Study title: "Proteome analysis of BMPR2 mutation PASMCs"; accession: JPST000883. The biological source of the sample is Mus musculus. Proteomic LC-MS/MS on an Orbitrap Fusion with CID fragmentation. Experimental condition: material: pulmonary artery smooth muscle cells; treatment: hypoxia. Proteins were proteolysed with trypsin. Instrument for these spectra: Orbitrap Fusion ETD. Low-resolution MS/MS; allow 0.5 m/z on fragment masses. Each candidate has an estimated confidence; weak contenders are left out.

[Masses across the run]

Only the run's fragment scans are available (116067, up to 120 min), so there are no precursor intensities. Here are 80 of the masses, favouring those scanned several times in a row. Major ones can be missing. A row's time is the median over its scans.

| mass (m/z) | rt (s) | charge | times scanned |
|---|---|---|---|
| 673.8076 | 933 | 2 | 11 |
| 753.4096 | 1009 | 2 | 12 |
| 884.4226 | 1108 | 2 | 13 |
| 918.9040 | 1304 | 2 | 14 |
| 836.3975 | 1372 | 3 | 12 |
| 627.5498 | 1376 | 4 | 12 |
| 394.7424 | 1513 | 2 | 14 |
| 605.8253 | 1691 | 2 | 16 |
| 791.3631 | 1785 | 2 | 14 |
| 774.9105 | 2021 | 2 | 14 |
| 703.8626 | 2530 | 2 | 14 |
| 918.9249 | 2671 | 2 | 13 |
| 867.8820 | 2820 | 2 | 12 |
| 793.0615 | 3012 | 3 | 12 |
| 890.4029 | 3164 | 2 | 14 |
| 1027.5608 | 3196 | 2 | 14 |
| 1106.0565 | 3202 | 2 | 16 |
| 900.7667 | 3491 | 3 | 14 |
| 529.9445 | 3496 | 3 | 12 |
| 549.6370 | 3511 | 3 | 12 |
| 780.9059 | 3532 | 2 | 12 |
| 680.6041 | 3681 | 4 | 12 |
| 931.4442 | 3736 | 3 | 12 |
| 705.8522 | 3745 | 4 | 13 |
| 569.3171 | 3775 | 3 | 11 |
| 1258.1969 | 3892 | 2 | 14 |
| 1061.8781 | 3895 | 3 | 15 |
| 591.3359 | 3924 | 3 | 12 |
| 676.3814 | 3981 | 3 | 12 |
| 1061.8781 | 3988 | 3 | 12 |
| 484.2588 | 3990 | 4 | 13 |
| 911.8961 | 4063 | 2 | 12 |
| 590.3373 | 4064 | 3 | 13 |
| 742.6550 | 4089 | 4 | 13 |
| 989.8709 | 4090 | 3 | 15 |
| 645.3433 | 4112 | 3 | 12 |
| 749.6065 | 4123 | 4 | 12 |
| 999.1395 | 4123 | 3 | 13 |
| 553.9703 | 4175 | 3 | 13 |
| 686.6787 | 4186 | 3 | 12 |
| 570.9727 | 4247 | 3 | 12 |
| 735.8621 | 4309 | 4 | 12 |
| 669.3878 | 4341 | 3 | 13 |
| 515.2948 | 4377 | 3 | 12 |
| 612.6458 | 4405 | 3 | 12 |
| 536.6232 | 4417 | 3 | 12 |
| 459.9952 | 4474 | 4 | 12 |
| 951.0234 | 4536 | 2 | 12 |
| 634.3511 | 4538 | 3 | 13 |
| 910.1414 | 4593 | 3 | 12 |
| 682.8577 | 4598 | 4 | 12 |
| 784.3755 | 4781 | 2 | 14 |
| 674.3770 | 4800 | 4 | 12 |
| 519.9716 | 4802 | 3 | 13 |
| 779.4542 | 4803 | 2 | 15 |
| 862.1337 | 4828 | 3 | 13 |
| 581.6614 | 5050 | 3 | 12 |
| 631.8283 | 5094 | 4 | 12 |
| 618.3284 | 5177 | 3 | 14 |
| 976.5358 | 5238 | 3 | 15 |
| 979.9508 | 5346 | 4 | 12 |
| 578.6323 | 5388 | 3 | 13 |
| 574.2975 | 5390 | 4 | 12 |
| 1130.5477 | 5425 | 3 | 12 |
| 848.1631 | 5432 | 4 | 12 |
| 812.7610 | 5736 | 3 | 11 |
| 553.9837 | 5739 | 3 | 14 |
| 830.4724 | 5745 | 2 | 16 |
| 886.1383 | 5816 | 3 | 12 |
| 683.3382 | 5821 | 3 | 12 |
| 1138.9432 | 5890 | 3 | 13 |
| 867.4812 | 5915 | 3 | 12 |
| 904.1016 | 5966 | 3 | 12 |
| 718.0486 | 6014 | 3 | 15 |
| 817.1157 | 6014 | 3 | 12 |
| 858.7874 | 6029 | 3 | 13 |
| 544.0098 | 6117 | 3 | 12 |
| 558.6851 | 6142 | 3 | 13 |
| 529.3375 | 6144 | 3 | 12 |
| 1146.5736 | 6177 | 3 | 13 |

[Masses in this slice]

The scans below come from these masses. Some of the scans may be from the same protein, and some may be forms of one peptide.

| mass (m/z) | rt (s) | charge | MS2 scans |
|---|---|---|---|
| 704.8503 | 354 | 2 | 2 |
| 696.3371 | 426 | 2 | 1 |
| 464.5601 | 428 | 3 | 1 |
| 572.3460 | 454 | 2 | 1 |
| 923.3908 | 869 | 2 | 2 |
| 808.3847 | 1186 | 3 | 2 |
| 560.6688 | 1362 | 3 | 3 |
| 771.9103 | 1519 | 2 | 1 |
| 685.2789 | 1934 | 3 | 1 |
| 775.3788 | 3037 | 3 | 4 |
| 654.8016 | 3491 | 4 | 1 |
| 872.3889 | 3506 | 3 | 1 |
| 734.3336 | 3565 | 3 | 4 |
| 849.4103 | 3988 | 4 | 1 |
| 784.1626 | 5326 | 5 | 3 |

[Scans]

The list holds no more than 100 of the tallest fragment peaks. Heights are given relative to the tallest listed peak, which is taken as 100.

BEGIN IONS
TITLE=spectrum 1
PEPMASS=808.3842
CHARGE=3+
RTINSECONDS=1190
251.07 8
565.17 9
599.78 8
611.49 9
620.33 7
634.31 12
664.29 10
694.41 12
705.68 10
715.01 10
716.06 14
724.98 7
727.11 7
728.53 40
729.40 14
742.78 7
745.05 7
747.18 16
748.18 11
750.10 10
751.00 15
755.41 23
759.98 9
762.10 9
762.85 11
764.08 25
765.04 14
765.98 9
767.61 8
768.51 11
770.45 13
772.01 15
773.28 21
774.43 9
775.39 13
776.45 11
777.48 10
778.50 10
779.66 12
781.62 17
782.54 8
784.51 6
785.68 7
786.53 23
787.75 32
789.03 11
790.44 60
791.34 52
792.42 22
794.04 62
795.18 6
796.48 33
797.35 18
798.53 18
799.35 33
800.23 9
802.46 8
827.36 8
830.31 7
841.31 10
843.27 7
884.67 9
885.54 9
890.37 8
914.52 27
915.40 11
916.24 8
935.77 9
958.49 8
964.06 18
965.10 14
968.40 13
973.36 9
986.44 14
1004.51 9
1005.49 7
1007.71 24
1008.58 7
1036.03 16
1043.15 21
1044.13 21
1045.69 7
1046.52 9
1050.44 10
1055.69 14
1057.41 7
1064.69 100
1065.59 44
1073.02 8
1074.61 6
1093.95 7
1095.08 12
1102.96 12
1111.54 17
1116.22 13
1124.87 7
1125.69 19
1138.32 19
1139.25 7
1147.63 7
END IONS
Putative peptide: MFGGSGTSSRPSSNRSYVTTSTR
Assignment confidence: confident, 99%
Peaks accounted for:
728.53 y13^2
799.35 b16^2
914.52 y8
755.41 b15^2
968.40 b10
915.40 y8 13C
664.29 y6
565.17 y5
1073.02 y21^2
827.36 y7
251.07 a2
1074.61 b21^2

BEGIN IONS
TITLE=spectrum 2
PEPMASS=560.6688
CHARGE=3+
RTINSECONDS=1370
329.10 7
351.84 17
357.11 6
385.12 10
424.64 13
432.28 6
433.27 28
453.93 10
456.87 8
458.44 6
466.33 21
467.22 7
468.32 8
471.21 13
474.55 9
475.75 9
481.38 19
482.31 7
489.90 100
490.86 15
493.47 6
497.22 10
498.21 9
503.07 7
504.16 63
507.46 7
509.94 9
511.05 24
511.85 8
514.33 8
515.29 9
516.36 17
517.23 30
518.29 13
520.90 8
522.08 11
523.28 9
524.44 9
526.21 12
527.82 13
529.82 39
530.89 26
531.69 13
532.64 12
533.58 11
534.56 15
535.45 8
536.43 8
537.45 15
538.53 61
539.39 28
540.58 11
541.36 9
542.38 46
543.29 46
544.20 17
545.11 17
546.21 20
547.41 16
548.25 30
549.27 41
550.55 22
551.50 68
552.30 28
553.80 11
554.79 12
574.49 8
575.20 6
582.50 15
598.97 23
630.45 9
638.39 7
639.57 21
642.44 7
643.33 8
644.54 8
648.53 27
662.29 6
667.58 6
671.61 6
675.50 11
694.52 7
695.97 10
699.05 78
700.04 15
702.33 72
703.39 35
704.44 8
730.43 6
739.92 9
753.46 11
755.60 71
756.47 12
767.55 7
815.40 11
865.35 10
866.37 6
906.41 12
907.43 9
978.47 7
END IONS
Putative peptide: AVITVQRPGKIPASSR
Assignment confidence: confident, 99%
Peaks accounted for:
699.05 y13^2
755.60 y14^2
504.16 y14^3
517.23 y5
433.27 b8^2
648.53 y12^2
598.97 y11^2
466.33 b5-18 or y13^3
582.50 b11^2
518.29 y5 13C
753.46 b15^2
815.40 y8
385.12 b4 or b7^2
630.45 y6
456.87 y9^2

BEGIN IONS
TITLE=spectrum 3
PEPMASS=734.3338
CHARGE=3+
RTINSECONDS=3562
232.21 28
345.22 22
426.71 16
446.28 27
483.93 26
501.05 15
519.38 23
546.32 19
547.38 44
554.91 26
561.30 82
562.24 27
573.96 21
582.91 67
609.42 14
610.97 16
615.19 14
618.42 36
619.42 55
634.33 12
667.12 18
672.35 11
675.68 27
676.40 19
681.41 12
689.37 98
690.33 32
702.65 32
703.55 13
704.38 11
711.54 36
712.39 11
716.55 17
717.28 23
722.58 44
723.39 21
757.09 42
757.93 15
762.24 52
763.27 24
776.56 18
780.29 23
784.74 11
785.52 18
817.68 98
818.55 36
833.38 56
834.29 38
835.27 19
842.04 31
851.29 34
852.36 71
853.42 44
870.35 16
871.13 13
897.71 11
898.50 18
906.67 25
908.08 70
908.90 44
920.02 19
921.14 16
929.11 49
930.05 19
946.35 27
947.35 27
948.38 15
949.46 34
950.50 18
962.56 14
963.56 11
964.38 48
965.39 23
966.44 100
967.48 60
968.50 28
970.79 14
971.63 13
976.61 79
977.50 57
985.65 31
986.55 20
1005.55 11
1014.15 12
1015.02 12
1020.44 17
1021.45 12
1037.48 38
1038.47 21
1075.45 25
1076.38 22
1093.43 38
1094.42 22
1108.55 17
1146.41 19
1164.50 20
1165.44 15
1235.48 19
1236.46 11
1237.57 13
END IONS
Putative peptide: EMEENFALEAANYQDTIGR
Assignment confidence: confident, 99%
Peaks accounted for:
966.44 y8
689.37 y6
561.30 y5
976.61 b17-18^2
852.36 y7
582.91 b10^2
967.48 y8 13C
619.42 y11^2
762.24 b6-18
929.11 b16^2
964.38 b8
547.38 b9^2
853.42 y7 13C
757.09 b13^2
1093.43 b9
1037.48 y9
618.42 b11^2
711.54 y13^2
851.29 b7
690.33 y6 13C
985.65 b17^2
842.04 y15^2
232.21 y2
947.35 b8-17
946.35 b8-18
446.28 y4
562.24 y5 13C
554.91 y10^2
906.67 y16^2
1075.45 b9-18
780.29 b6
965.39 b8 13C
519.38 y9^2
345.22 y3
1076.38 b9-18 13C
1094.42 b9 13C
1038.47 y9 13C
1164.50 b10
920.02 b16-18^2
1146.41 b10-18
1235.48 b11
1108.55 y10
948.38 b8-17 13C
1165.44 b10 13C
615.19 b5-18
609.42 b11-18^2
1237.57 y11
1014.15 b18^2
672.35 y6-17
1236.46 b11 13C

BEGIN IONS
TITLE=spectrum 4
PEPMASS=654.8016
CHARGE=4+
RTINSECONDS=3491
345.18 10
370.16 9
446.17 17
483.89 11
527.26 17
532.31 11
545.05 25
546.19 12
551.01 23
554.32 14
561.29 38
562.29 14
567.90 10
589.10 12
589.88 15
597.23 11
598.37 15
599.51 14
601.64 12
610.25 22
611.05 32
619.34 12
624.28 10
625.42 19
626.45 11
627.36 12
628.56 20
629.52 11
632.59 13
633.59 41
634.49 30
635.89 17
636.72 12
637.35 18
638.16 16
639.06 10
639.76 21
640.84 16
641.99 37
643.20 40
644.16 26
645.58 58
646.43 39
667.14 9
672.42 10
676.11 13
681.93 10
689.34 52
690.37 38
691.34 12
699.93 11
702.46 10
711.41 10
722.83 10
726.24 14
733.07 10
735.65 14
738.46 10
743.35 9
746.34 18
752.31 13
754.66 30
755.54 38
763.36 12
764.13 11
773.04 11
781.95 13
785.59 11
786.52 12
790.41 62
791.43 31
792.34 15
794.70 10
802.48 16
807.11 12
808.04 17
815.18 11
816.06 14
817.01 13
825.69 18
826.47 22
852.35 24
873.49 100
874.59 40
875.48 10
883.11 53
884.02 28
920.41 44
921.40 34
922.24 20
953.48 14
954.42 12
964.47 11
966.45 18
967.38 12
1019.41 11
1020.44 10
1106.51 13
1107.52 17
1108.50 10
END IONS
Relative to scan 3, the neutral mass is about 415.20 Da heavier. Recurring here: that scan's y3, y4, y5, y6, y7, y8, y11^2 and y13^2. Shifted by that mass, divided by the ion's charge: scan 3's b9^2 to 754.66 (b12^2 here), b10^2 to 790.41 (b13^2 here), b13^2 to 964.47 (b16^2 here).
Putative peptide: QMREMEENFALEAANYQDTIGR
Assignment confidence: confident, 99%
Peaks accounted for:
790.41 b13^2
883.11 b15^2
689.34 y6
633.59 b10^2
561.29 y5
754.66 b12^2
852.35 y7
966.45 y8
446.17 y4
598.37 b9^2
562.29 y5 13C
676.11 b5 or y12^2
619.34 y11^2
967.38 y8 13C
964.47 b16^2
711.41 y13^2
345.18 y3

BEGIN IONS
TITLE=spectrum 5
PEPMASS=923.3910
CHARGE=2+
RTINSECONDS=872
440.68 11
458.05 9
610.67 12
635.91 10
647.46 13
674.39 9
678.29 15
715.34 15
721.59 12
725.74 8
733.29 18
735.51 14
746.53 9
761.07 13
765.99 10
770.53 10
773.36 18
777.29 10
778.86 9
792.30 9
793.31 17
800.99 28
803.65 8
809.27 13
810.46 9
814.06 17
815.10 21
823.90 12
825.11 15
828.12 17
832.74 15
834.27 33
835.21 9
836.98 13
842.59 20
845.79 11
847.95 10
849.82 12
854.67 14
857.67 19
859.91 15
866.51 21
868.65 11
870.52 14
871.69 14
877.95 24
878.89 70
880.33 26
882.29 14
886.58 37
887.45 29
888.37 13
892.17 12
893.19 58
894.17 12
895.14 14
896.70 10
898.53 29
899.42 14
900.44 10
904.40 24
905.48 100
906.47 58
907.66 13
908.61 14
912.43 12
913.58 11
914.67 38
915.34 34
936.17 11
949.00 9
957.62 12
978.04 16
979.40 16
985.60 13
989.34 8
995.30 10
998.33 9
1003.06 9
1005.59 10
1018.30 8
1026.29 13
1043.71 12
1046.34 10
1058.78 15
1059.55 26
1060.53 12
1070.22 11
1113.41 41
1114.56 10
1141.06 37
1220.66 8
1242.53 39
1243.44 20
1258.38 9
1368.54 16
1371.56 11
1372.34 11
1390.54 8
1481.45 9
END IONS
Putative peptide: NMTEKESNSFAENGC[Carbamidomethyl]K
Assignment confidence: confident, 99%
Peaks accounted for:
1113.41 y10
1242.53 y11
914.67 parent-18^2
915.34 parent-17^2
800.99 y14^2
866.51 y15^2
1243.44 y11 13C
733.29 b6
1368.54 b12
715.34 b6-18
678.29 y6
1026.29 y9
912.43 y8
1114.56 y10 13C
458.05 b4-18
792.30 a7

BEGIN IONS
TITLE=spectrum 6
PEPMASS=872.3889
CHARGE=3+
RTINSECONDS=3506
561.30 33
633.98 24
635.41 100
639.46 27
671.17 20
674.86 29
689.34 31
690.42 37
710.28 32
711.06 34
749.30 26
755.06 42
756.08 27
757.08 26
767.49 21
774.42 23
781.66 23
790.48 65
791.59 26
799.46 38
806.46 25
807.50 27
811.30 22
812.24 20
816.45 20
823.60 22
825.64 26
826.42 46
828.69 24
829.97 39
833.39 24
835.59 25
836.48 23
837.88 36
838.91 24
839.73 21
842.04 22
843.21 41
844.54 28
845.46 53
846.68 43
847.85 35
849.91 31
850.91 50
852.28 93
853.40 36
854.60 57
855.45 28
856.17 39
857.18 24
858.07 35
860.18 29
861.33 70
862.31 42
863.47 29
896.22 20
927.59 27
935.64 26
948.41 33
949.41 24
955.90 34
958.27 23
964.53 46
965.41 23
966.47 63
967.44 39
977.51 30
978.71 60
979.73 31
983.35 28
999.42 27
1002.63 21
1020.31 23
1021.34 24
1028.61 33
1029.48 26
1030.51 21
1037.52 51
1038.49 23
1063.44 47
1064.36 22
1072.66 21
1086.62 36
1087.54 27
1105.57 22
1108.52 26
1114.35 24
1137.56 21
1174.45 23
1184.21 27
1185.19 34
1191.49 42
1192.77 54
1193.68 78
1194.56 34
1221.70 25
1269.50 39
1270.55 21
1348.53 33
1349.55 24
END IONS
Compared with scan 4, the neutral mass is about 1.03 Da lighter. Recurring here: that scan's y5, y6, y7 and y8.
Putative peptide: [Gln->pyro-Glu]-QMREM[Oxidation]EENFALEAANYQDTIGR
Assignment confidence: tentative, 55%
Other contenders: [Gln->pyro-Glu]-QM[Oxidation]REMEENFALEAANYQDTIGR [doubtful, 35%]
Localization is not certain.
Peaks accounted for, taking the likeliest candidate:
852.28 y7
966.47 y8
1192.77 b20^2
1037.52 y9
967.44 y8 13C
853.40 y7 13C
561.30 y5
689.34 y6
825.64 b14^2
1108.52 y10
1038.49 y9 13C
842.04 y15^2

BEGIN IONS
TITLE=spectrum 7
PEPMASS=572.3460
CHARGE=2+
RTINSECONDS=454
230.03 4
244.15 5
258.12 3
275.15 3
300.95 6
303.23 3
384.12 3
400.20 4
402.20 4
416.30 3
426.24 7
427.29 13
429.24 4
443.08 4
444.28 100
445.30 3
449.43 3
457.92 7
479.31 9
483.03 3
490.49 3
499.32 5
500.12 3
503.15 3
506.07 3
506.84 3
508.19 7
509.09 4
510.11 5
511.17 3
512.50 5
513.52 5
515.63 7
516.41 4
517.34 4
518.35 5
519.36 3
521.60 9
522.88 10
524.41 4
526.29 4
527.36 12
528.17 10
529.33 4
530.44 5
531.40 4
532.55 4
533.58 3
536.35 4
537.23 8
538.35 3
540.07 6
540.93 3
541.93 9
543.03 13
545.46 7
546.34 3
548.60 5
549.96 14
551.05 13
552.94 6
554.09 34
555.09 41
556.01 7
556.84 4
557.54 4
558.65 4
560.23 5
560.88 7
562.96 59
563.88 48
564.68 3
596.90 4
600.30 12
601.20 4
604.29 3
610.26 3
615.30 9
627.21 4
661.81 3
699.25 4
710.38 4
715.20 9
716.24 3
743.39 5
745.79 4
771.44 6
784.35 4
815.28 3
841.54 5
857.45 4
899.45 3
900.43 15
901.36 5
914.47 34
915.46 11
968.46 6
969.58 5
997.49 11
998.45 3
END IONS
Putative peptide: TKGNKVNVGVK
Assignment confidence: confident, 99%
Peaks accounted for:
562.96 parent-18^2
914.47 y9
600.30 a6
915.46 y9 13C
997.49 b10
615.30 y6
841.54 b8
743.39 y7
230.03 b2
857.45 y8
402.20 y4
303.23 y3
610.26 b6-18
998.45 b10 13C

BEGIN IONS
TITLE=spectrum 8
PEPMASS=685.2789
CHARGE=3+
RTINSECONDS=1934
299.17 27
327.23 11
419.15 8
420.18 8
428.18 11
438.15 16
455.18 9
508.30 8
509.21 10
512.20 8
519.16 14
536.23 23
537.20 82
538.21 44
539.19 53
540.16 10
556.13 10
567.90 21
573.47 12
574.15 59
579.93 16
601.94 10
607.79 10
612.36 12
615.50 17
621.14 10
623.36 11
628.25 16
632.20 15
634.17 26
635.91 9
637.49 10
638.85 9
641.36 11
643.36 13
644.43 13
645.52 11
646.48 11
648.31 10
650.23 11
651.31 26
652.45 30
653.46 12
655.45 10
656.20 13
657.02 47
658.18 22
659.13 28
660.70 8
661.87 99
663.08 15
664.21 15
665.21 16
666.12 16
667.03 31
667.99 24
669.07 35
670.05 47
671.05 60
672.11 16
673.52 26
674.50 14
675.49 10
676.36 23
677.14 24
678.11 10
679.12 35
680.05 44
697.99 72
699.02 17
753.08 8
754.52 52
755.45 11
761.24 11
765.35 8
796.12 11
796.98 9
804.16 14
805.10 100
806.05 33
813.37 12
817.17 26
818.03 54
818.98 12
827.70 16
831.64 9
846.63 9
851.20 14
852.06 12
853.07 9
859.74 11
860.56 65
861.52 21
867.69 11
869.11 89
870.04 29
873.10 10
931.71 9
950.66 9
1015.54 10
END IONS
Putative peptide: no reliable match

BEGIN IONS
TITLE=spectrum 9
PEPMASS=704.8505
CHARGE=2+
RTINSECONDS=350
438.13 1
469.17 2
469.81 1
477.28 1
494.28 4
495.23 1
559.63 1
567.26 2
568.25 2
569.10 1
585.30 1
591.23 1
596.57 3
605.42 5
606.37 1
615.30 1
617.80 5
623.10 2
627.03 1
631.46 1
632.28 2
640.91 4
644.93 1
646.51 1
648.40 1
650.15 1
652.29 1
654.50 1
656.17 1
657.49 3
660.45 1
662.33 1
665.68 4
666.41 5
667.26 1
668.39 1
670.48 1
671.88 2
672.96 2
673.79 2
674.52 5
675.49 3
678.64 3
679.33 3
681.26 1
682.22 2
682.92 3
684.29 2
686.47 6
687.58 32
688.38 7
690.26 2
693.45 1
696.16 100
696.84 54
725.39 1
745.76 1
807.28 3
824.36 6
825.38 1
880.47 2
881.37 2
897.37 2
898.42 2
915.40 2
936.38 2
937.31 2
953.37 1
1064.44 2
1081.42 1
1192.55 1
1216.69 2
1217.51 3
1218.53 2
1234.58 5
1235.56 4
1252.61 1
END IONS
Putative peptide: QAKQESNEYRR
Assignment confidence: confident, 99%
Peaks accounted for:
696.16 parent-18^2
824.36 y6
1234.58 b10
494.28 y3
1235.56 b10 13C
640.91 y10^2
807.28 y6-17
1217.51 b10-17
568.25 b5-17
1216.69 b10-18
1064.44 y8-17
936.38 y7-17
915.40 b8
1218.53 b10-17 13C
825.38 y6 13C
495.23 y3 13C

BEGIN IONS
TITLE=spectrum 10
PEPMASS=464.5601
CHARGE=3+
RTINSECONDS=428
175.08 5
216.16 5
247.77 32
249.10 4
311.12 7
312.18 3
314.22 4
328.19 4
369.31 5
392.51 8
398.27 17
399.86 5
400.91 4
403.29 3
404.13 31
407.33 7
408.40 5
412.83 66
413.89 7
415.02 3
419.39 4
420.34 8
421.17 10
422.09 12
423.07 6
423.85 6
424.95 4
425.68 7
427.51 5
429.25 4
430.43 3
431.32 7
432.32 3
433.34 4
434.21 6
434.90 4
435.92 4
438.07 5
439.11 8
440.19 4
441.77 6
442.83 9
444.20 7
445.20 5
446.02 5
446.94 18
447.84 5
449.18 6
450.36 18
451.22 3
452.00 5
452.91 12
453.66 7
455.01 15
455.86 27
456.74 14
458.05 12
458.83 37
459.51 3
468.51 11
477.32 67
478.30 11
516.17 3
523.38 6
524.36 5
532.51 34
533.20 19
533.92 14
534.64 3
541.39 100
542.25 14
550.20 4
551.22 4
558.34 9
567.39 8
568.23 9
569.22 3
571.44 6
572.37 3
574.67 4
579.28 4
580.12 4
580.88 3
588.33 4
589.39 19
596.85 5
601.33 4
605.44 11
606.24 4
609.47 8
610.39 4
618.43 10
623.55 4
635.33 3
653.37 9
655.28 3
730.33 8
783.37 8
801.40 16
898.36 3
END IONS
Putative peptide: [Gln->pyro-Glu]-QAKQESNEYRR
Assignment confidence: confident, 99%
Peaks accounted for:
541.39 y8^2
477.32 y7^2
412.83 y6^2
458.83 parent-18^3
247.77 y3^2
404.13 y9^3
605.44 y9^2
421.17 b4-18
568.23 b5
439.11 b4
311.12 b3
175.08 y1
569.22 b5 13C
655.28 b6
898.36 b8

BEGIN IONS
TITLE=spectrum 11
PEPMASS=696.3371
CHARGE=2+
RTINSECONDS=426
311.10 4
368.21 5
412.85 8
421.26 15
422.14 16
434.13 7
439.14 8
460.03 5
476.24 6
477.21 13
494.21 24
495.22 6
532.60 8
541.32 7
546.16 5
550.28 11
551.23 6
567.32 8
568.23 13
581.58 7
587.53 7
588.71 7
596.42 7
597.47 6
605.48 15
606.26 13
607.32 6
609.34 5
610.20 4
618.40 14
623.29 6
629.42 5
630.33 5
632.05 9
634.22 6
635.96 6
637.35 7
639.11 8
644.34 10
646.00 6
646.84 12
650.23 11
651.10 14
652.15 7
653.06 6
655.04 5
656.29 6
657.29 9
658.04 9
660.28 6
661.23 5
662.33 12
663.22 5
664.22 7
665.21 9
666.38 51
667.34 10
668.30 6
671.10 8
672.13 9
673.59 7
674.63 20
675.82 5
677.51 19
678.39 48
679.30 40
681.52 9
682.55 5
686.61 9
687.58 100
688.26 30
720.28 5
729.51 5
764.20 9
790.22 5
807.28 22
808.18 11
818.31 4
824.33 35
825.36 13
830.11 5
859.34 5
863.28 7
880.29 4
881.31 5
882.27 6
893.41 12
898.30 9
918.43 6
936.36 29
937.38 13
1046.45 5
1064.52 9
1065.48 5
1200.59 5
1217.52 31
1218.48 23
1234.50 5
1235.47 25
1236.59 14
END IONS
The same neutral mass as scan 10, at another charge and at about the same time. The peaks in common include scan 10's b3, b4, b5, b8 and y9^2.
Putative peptide: [Gln->pyro-Glu]-QAKQESNEYRR
Assignment confidence: confident, 99%
Peaks accounted for:
687.58 parent-18^2
824.33 y6
1217.52 b10
688.26 parent-17^2
936.36 y7-17
494.21 y3
1218.48 b10 13C
807.28 y6-17
422.14 b4-17
421.26 b4-18
605.48 y9^2
568.23 b5
937.38 y7-17 13C
477.21 y3-17 or y7^2
825.36 y6 13C
808.18 y6-17 13C
550.28 b5-18
898.30 b8
1064.52 y8-17
439.14 b4
637.35 b6-18
623.29 y4
495.22 y3 13C
476.24 y3-18
720.28 y5-17
1065.48 y8-17 13C
1200.59 b10-17
881.31 b8-17
880.29 b8-18
311.10 b3

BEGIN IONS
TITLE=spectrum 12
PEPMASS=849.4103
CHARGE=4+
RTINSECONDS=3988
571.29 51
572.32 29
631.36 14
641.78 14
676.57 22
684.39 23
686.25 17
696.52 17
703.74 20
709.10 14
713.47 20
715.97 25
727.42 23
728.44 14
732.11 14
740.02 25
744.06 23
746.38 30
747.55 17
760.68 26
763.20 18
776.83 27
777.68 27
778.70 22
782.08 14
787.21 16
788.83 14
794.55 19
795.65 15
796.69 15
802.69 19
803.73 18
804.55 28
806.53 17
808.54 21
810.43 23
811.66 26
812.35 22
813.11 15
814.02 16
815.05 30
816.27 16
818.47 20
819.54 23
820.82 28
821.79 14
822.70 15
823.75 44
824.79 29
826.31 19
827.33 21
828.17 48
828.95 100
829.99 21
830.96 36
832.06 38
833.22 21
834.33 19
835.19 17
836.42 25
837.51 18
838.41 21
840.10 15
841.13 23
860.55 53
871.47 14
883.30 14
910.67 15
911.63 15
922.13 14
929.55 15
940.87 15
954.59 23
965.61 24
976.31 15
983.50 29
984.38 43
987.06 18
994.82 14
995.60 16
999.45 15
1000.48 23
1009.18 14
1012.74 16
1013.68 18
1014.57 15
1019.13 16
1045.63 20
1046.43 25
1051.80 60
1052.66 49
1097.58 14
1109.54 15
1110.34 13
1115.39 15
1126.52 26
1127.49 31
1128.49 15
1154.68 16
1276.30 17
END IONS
Putative peptide: LQ[Deamidated]EEMLQREEAESTLQSFRQDVDNASLAR
Assignment confidence: tentative, 50%
Other contenders: LQEEMLQ[Deamidated]REEAESTLQSFRQDVDNASLAR [doubtful, 30%]; LQEEMLQR[Deamidated]EEAESTLQSFRQDVDNASLAR [doubtful, 5%]
Localization is not certain.
Peaks accounted for, taking the likeliest candidate:
1051.80 y27^3
860.55 y15^2
746.38 y7
954.59 y17^2
838.41 b14^2
747.55 y7 13C
1019.13 y18^2
631.36 y6

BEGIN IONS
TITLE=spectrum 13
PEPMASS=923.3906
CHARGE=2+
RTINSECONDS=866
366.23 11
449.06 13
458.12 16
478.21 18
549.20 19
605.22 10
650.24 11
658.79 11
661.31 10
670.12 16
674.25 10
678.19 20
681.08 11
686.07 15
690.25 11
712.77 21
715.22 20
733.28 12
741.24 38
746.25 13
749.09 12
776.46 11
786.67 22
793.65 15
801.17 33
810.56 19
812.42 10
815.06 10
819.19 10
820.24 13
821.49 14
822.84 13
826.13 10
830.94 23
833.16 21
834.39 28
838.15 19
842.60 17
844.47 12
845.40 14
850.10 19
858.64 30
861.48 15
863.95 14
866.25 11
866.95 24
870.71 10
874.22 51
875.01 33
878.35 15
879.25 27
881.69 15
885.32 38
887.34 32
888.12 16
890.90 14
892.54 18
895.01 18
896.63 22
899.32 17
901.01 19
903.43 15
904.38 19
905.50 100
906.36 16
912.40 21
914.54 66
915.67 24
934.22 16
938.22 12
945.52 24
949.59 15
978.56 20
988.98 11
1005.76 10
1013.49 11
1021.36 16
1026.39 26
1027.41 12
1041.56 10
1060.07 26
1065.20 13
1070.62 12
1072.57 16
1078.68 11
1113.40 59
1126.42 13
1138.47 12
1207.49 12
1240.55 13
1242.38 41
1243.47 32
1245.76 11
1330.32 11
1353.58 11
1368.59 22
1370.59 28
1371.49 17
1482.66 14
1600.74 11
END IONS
Same precursor as scan 5 and at about the same time. Shared peaks include scan 5's b6, b12, y6, y8, y9, y10, y11 and y14^2.
Putative peptide: NMTEKESNSFAENGC[Carbamidomethyl]K
Assignment confidence: confident, 99%
Peaks accounted for:
914.54 parent-18^2
1113.40 y10
1242.38 y11
801.17 y14^2
1243.47 y11 13C
1370.59 y12
1026.39 y9
1368.59 b12
912.40 y8
678.19 y6
715.22 b6-18
478.21 y4
1371.49 y12 13C
1021.36 b9
458.12 b4-18
1482.66 b13
820.24 b7
733.28 b6
1027.41 y9 13C
1353.58 y12-17
1600.74 y14

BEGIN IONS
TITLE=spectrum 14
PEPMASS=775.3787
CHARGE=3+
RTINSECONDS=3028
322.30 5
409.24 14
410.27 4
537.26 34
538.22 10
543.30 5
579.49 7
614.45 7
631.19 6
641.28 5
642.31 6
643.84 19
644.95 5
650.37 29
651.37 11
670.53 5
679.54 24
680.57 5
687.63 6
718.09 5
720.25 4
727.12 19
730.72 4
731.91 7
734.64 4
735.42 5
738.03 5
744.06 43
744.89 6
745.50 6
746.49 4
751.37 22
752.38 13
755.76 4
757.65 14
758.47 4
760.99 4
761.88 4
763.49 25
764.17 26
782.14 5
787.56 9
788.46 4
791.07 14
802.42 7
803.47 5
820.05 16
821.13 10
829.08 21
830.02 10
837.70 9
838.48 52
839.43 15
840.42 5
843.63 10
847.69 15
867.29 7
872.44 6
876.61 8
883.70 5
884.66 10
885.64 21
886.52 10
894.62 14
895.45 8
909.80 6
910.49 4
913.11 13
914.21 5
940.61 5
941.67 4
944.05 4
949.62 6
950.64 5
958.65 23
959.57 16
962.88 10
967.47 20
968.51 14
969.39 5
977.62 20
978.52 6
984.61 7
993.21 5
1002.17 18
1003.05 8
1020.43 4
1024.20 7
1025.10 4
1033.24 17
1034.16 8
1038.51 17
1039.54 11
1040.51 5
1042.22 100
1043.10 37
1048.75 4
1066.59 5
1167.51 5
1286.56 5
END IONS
Putative peptide: LQEEMLQREEAESTLQSFR
Assignment confidence: confident, 99%
Peaks accounted for:
1042.22 y17^2
838.48 y7
744.06 b12^2
537.26 y4
650.37 y5
679.54 b11^2
958.65 b16^2
751.37 y6
885.64 b15-18^2
829.08 b14-18^2
967.47 y8
977.62 y16^2
643.84 b10^2
727.12 y12^2
1002.17 b17^2
1038.51 y9
847.69 y14^2
839.43 y7 13C
409.24 y3
894.62 b15^2
791.07 y13^2
968.51 y8 13C
752.38 y6 13C
913.11 y15^2
651.37 y5 13C
1039.54 y9 13C
538.22 y4 13C
787.56 b13^2
872.44 b7
631.19 b5
322.30 y2
1286.56 b10
1167.51 y10
410.27 y3 13C

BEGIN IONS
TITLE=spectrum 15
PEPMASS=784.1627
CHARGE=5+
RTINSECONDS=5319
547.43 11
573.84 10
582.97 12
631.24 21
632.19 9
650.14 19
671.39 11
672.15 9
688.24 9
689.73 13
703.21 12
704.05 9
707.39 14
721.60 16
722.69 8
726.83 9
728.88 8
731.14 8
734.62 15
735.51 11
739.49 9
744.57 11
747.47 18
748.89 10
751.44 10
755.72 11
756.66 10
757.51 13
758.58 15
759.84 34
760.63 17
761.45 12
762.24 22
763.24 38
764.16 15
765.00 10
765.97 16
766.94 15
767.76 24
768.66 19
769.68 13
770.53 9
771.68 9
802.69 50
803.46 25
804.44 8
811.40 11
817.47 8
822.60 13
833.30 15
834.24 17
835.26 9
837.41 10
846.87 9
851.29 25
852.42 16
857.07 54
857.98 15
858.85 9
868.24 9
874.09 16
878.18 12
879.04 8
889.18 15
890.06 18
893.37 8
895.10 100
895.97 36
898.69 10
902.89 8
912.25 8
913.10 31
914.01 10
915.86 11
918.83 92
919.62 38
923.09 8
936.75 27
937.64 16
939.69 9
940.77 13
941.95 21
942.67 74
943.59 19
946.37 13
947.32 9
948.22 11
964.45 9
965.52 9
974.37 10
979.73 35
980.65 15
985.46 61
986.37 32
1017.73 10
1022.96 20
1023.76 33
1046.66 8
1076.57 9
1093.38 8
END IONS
Relative to scan 3, the neutral mass is about 1715.80 Da heavier. Shared peaks include scan 3's b7, b8 and b9.
Putative peptide: EMEENFALEAANYQDTIGRLQDEIQNMKEEMAR
Assignment confidence: confident, 99%
Peaks accounted for:
895.10 y22^3
918.83 y23^3
985.46 b17^2 or y25^3
857.07 y21^3
802.69 y20^3
763.24 y6
759.84 y19^3
851.29 b7
852.42 b7 13C
764.16 y6 13C
964.45 b8
1093.38 b9

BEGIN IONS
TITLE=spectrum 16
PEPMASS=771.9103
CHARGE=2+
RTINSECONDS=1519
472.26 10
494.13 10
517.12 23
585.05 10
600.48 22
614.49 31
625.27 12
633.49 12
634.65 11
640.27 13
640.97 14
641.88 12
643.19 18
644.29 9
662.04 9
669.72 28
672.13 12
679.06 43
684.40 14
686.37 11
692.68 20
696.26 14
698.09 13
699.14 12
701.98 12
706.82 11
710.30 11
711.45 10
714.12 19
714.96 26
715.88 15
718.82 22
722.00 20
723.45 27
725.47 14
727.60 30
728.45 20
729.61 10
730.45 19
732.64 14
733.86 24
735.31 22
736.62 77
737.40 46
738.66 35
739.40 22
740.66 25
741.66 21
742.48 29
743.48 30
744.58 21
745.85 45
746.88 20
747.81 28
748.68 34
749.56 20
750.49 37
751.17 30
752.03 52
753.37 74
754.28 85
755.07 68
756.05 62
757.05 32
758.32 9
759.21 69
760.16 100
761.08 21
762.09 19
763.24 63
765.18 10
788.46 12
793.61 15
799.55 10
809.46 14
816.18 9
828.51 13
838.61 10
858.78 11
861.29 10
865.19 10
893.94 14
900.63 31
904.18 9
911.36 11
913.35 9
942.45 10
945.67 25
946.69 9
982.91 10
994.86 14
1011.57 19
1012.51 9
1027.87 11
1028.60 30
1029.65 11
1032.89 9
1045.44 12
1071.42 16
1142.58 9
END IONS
Putative peptide: ADEAKQNAQDVLLK
Assignment confidence: confident, 99%
Peaks accounted for:
736.62 y13^2
763.24 parent-18^2
679.06 y12^2
900.63 y8
614.49 y11^2
1028.60 y9
739.40 b7-18
643.19 b6
1071.42 b10
828.51 b8
625.27 b6-18
1029.65 y9 13C
472.26 y4
644.29 b6 13C

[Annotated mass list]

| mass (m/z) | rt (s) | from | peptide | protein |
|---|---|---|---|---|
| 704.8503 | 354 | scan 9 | QAKQESNEYRR | Vim |
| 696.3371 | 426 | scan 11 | [Gln->pyro-Glu]-QAKQESNEYRR | Vim |
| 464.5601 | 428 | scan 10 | [Gln->pyro-Glu]-QAKQESNEYRR | Vim |
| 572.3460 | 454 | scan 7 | TKGNKVNVGVK | Cnn1 |
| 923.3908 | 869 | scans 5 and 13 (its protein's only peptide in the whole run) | NMTEKESNSFAENGC[Carbamidomethyl]K | Sc5d (rests on one peptide) |
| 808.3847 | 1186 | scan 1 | MFGGSGTSSRPSSNRSYVTTSTR | Vim |
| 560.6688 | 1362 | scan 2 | AVITVQRPGKIPASSR | Lamb1 |
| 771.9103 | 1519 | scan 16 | ADEAKQNAQDVLLK | Lamb1 |
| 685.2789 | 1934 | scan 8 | unknown | - |
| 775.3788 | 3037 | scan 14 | LQEEMLQREEAESTLQSFR | Vim |
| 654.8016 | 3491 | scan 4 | QMREMEENFALEAANYQDTIGR | Vim |
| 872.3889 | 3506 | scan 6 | [Gln->pyro-Glu]-QMREM[Oxidation]EENFALEAANYQDTIGR (site uncertain) | Vim |
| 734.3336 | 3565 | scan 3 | EMEENFALEAANYQDTIGR | Vim |
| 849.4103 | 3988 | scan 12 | LQ[Deamidated]EEMLQREEAESTLQSFRQDVDNASLAR (site uncertain) | Vim |
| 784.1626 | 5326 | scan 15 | EMEENFALEAANYQDTIGRLQDEIQNMKEEMAR | Vim |

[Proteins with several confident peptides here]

- Scans 1, 3, 4, 6, 9, 10, 11, 12, 14 and 15: 7 peptides of Vimentin (Vim, P20152). These scans cover residues 14-36, 189-217, 311-321 and 343-378 of its 466 residues.
- Scans 2 and 16: 2 peptides of Laminin subunit beta-1 (Lamb1, P02469). These scans cover residues 627-642 and 1472-1485 of its 1786 residues.